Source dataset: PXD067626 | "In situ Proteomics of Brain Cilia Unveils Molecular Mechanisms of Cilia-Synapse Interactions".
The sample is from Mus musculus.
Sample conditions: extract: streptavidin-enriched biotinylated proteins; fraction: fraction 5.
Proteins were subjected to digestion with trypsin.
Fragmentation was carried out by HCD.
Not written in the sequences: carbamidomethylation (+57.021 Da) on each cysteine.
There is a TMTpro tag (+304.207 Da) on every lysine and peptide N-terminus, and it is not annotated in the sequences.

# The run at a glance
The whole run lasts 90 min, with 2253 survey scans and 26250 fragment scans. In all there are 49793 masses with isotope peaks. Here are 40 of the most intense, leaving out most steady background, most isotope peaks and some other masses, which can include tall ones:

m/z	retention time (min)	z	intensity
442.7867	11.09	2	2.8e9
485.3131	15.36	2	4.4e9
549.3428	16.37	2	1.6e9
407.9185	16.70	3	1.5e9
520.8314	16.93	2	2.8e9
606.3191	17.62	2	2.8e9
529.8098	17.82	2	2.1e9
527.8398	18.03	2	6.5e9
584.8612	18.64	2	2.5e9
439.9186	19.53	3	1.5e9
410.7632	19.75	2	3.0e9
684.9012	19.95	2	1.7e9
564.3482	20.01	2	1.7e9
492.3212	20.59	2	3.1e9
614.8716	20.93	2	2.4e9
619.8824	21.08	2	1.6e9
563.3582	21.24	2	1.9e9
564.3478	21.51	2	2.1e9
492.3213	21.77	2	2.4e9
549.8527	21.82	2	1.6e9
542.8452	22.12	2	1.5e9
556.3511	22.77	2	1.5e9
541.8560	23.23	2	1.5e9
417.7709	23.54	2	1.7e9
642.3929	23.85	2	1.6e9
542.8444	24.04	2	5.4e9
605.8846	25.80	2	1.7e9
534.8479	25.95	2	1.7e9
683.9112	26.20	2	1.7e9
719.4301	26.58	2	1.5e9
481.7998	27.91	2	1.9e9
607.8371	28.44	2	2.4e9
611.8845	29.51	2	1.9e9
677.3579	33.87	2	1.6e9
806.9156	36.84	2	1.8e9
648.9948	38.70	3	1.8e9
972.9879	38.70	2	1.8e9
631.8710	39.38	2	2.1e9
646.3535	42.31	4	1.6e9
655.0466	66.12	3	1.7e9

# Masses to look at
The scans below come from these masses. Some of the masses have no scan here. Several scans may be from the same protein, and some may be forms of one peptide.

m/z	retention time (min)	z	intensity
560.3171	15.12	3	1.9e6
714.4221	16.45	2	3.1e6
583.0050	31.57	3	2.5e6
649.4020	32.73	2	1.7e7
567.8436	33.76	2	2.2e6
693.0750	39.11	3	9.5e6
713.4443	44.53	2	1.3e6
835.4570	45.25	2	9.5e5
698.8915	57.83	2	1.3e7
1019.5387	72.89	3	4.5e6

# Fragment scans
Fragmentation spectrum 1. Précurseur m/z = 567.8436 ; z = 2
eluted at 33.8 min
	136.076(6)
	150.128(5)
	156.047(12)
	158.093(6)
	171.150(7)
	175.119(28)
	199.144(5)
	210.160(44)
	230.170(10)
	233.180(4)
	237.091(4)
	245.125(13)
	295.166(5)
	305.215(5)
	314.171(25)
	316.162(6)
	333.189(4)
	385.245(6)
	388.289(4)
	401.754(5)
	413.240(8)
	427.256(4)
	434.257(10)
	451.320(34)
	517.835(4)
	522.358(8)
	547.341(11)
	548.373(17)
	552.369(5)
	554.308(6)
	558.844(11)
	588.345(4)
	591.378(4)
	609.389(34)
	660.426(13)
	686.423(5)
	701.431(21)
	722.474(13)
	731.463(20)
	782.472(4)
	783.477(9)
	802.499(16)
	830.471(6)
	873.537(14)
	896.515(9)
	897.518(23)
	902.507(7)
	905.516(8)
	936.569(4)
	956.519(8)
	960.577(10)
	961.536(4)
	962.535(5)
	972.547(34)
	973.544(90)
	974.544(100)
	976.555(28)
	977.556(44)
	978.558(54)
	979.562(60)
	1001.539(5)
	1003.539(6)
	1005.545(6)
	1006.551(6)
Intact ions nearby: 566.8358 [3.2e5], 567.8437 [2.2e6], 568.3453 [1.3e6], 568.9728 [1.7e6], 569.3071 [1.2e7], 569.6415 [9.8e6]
Fragment annotation: 158.093 (y(1)-17), 175.119 (y(1)), 245.125 (y(2)-17), 305.215 (cleaved tag), 316.162 (y(3)-17), 333.189 (y(3)), 434.257 (b(1)), 547.341 (b(2)), 558.844 (prec-18^2), 588.345 (y(6)), 660.426 (b(3)), 701.431 (y(7)), 731.463 (b(4)), 802.499 (b(5)), 873.537 (b(6)), 960.577 (b(7))
Proposed sequence: ELIAAASR, very high, 99%
From: Metabotropic glutamate receptor 3 (Grm3, Q9QYS2)

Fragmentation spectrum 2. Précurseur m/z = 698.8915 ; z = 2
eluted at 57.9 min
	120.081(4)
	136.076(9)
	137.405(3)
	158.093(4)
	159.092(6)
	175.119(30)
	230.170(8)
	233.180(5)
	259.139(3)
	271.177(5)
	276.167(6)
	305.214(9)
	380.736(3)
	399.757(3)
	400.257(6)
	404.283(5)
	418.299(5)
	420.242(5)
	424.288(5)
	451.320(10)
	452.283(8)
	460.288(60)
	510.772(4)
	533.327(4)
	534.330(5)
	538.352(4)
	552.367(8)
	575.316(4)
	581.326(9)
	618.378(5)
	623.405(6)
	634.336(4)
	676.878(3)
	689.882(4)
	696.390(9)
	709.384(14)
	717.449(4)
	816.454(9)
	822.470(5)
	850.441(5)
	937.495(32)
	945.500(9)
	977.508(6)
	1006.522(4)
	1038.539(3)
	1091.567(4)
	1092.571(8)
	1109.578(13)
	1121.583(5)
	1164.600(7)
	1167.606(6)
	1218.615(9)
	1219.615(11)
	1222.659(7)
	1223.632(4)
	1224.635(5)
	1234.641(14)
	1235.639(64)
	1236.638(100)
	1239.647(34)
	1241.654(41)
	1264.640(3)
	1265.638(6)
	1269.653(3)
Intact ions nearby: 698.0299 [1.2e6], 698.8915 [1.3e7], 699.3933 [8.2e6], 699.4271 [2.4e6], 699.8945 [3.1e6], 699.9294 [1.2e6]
Fragment annotation: 120.081 (immonium F), 158.093 (y(1)-17), 175.119 (y(1)), 271.177 (y(2)-17), 305.214 (cleaved tag), 424.288 (a(1)), 452.283 (b(1)), 460.288 (y(4)), 575.316 (y(5)), 581.326 (b(2)), 689.882 (prec-18^2), 709.384 (b(3)), 816.454 (y(7)), 822.470 (b(4)), 937.495 (b(5)), 945.500 (y(8)), 1038.539 (b(6)), 1091.567 (b(7)-18), 1109.578 (b(7)), 1222.659 (b(8))
Proposed sequence: FEQLDTAIR, very high, 99%
From: ATP-binding cassette sub-family D member 2 (Abcd2, Q61285)

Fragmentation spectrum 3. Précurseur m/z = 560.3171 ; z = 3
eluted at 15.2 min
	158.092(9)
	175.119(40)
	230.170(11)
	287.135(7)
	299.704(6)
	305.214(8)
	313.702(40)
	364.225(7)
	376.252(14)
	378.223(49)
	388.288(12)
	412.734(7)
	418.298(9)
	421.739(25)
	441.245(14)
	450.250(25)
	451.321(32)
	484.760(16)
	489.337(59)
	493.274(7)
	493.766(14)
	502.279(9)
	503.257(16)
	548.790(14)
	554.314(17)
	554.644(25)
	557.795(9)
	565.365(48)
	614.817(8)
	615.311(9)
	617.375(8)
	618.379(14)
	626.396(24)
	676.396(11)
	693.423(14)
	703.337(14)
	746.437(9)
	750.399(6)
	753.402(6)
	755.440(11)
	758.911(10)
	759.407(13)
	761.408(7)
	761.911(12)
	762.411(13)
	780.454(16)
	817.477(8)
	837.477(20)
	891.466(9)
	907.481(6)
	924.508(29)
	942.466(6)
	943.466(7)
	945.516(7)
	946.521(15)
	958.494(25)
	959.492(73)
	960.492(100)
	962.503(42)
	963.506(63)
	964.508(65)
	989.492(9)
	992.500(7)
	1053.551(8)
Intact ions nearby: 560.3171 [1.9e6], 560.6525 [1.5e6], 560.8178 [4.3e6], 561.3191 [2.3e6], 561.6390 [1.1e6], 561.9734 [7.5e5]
Fragment annotation: 305.214 (cleaved tag), 313.702 (b(3)^2), 376.252 (b(1)), 378.223 (b(4)^2), 412.734 (b(5)-18^2), 421.739 (b(5)^2), 441.245 (b(6)-18^2), 450.250 (b(6)^2), 451.321 (y(1)), 484.760 (b(7)-18^2), 489.337 (b(2)), 493.766 (b(7)^2), 548.790 (b(8)-18^2), 554.314 (prec-18^3), 554.644 (prec-17^3), 557.795 (b(8)^2), 565.365 (y(2)), 614.817 (b(9)^2), 626.396 (b(3)), 676.396 (y(3)-17), 693.423 (y(3)), 755.440 (b(4)), 780.454 (y(4)), 837.477 (y(5)), 907.481 (y(6)-17), 924.508 (y(6)), 1053.551 (y(7))
Proposed sequence: ALHESGSQNK, very high, 99%
From: Testican-3 (Spock3, Q8BKV0)

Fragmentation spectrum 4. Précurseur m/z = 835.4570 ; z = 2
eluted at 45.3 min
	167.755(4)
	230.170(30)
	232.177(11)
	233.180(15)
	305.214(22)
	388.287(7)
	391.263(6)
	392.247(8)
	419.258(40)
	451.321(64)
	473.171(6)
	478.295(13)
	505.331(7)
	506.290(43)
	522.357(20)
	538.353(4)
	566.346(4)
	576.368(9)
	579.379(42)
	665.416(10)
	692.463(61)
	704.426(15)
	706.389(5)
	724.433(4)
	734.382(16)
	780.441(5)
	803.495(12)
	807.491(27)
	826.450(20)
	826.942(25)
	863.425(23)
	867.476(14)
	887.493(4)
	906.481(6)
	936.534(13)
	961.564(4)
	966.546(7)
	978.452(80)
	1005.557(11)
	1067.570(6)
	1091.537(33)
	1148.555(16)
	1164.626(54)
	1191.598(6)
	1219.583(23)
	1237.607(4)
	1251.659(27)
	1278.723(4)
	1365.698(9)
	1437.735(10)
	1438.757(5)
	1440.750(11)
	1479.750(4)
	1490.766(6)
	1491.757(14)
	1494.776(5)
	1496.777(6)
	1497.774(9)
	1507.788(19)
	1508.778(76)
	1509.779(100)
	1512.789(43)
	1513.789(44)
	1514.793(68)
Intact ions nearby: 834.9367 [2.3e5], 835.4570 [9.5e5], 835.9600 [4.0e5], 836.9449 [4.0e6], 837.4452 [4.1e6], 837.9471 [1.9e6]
Fragment annotation: 305.214 (cleaved tag), 391.263 (a(1)), 419.258 (b(1)), 451.321 (y(1)), 473.171 (int PMED), 478.295 (a(2)), 505.331 (y(2)-17), 506.290 (b(2)), 522.357 (y(2)), 579.379 (y(3)), 692.463 (y(4)), 706.389 (a(4)), 734.382 (b(4)), 807.491 (y(5)), 826.450 (prec-18^2), 826.942 (prec-17^2), 863.425 (b(5)), 936.534 (y(6)), 978.452 (b(6)), 1067.570 (y(7)), 1091.537 (b(7)), 1148.555 (b(8)), 1164.626 (y(8)), 1251.659 (y(9))
Proposed sequence: NSPMEDLGAK, very high, 99%
From: TBC1 domain family member 9B (Tbc1d9b, Q5SVR0)

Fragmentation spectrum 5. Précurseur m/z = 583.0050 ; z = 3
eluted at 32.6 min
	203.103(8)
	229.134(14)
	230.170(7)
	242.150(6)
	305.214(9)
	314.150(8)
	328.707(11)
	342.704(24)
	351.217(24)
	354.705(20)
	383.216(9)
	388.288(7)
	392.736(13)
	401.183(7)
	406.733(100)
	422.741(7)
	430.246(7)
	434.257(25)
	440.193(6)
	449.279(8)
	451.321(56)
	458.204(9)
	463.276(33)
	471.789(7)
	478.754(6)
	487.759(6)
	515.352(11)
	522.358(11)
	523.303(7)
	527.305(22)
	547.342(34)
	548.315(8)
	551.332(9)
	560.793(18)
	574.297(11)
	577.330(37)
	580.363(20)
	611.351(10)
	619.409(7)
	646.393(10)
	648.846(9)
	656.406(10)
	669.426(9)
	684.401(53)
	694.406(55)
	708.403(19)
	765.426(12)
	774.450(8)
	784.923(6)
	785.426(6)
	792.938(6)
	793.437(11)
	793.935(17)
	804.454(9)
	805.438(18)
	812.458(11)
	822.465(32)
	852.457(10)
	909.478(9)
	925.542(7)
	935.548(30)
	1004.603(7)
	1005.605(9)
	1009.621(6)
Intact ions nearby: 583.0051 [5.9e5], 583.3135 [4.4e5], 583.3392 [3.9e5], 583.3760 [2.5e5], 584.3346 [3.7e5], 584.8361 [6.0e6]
Fragment annotation: 242.150 (int QL), 305.214 (cleaved tag), 342.704 (b(3)^2), 406.733 (b(4)^2), 434.257 (b(1)), 451.321 (y(1)), 463.276 (b(5)^2), 523.303 (y(6)-18^2), 527.305 (b(6)^2), 547.342 (b(2)), 577.330 (prec-17^3), 580.363 (y(2)), 648.846 (b(8)^2), 656.406 (a(3)), 684.401 (b(3)), 694.406 (y(3)), 804.454 (y(4)-18), 805.438 (y(4)-17), 812.458 (b(4)), 822.465 (y(4)), 925.542 (b(5)), 935.548 (y(5))
Proposed sequence: ELHQLQNEK, very high, 99%
From: STE20-like serine/threonine-protein kinase (Slk, O54988)

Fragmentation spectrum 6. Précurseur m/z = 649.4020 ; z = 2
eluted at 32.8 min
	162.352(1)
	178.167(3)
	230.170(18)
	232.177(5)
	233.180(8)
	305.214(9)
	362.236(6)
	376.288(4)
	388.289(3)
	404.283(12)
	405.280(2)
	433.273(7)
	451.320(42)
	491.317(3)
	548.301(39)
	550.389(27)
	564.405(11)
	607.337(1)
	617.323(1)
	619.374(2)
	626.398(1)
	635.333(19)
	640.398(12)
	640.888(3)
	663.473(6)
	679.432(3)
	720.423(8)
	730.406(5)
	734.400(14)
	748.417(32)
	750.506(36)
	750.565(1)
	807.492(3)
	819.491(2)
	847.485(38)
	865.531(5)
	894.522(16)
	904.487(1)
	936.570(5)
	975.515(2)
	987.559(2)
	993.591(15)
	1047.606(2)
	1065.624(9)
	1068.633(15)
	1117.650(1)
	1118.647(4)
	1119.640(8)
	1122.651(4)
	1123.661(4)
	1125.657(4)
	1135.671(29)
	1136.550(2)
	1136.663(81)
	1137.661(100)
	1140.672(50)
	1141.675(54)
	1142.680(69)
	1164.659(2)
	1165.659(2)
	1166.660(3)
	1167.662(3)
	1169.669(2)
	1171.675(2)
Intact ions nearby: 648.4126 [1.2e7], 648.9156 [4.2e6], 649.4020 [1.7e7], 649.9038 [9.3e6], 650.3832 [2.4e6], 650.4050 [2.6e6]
Fragment annotation: 305.214 (cleaved tag), 362.236 (b(1)), 405.280 (a(2)), 433.273 (b(2)), 451.320 (y(1)), 548.301 (b(3)), 550.389 (y(2)), 607.337 (a(4)), 617.323 (b(4)-18), 635.333 (b(4)), 640.398 (prec-18^2), 640.888 (prec-17^2), 663.473 (y(3)), 720.423 (a(5)), 730.406 (b(5)-18), 748.417 (b(5)), 750.506 (y(4)), 819.491 (a(6)), 847.485 (b(6)), 865.531 (y(5)), 936.570 (y(6))
Proposed sequence: GADSIVK, very high, 99%
From: Metabotropic glutamate receptor 3 (Grm3, Q9QYS2)

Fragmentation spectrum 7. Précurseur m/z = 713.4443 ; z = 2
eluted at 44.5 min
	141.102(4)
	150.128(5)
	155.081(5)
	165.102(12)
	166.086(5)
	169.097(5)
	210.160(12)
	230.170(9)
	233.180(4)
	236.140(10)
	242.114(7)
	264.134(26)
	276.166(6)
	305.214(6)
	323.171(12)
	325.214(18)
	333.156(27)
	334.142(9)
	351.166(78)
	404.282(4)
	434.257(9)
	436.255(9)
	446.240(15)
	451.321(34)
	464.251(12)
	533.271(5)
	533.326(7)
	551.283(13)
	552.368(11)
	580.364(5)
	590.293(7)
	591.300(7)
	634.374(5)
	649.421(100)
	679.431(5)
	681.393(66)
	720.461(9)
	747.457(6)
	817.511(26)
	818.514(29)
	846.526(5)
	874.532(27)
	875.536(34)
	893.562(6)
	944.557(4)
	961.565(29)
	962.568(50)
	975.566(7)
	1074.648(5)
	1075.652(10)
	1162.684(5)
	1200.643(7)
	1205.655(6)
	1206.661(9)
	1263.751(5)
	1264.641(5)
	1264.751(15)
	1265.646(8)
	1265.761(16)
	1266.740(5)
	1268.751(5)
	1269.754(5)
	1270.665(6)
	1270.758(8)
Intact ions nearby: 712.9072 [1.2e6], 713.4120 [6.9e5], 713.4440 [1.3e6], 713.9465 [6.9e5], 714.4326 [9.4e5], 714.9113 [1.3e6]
Fragment annotation: 305.214 (cleaved tag), 434.257 (b(1)), 451.321 (y(1)), 533.326 (b(2)), 580.364 (y(2)), 634.374 (b(3)), 679.431 (y(3)), 747.457 (b(4)), 846.526 (b(5)), 893.562 (y(5)), 975.566 (b(6))
Proposed sequence: EVTIVEK, high, 90%
From: TBC1 domain family member 9B (Tbc1d9b, Q5SVR0) (or a close relative)

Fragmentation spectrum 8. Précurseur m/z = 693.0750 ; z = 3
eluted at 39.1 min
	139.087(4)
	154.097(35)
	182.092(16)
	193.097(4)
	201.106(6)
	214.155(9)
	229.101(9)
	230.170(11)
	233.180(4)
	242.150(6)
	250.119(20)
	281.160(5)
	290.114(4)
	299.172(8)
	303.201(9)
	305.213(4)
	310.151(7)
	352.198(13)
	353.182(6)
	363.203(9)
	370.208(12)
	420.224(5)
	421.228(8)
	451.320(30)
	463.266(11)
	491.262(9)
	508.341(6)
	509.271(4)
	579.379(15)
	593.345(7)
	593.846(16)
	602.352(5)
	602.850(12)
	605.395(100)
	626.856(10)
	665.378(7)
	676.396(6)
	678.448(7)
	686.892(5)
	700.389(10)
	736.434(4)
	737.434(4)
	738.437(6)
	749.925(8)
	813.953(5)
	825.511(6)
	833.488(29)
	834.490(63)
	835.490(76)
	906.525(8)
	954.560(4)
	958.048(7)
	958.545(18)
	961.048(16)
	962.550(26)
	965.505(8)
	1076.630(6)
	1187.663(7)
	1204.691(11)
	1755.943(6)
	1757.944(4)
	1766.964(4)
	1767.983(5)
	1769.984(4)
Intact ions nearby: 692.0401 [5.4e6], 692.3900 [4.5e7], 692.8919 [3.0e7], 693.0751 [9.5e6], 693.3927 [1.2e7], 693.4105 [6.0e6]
Fragment annotation: 305.213 (cleaved tag), 451.320 (y(1)), 579.379 (y(2)), 626.856 (b(5)^2), 678.448 (y(3)), 700.389 (b(6)^2), 749.925 (b(7)^2), 813.953 (b(8)^2), 825.511 (y(4)), 954.560 (y(5))
Proposed sequence: KEEQEFVQK, high, 90%
From: a variant or close relative of STE20-like serine/threonine-protein kinase (Slk, O54988)

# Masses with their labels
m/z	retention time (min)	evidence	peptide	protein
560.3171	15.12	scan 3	ALHESGSQNK	Spock3
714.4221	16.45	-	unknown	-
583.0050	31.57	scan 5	ELHQLQNEK	Slk
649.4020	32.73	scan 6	GADSIVK	Grm3
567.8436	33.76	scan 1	ELIAAASR	Grm3
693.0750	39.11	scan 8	KEEQEFVQK	a variant or close relative of Slk
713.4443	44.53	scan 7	EVTIVEK	Tbc1d9b (or a close relative)
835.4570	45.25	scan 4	NSPMEDLGAK	Tbc1d9b
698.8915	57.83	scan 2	FEQLDTAIR	Abcd2
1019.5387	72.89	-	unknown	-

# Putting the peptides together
- Scans 1 and 6: 2 peptides of Metabotropic glutamate receptor 3 (Grm3, Q9QYS2). These scans cover residues 283-290 and 449-455 of its 879 residues.
- Scans 4 and 7: 2 peptides of TBC1 domain family member 9B (Tbc1d9b, Q5SVR0). These scans cover residues 348-354 and 463-472 of its 1263 residues. 1 of the peptides could also come from a close relative.
- Scans 5 and 8: 2 peptides of STE20-like serine/threonine-protein kinase (Slk, O54988) or of its close relatives.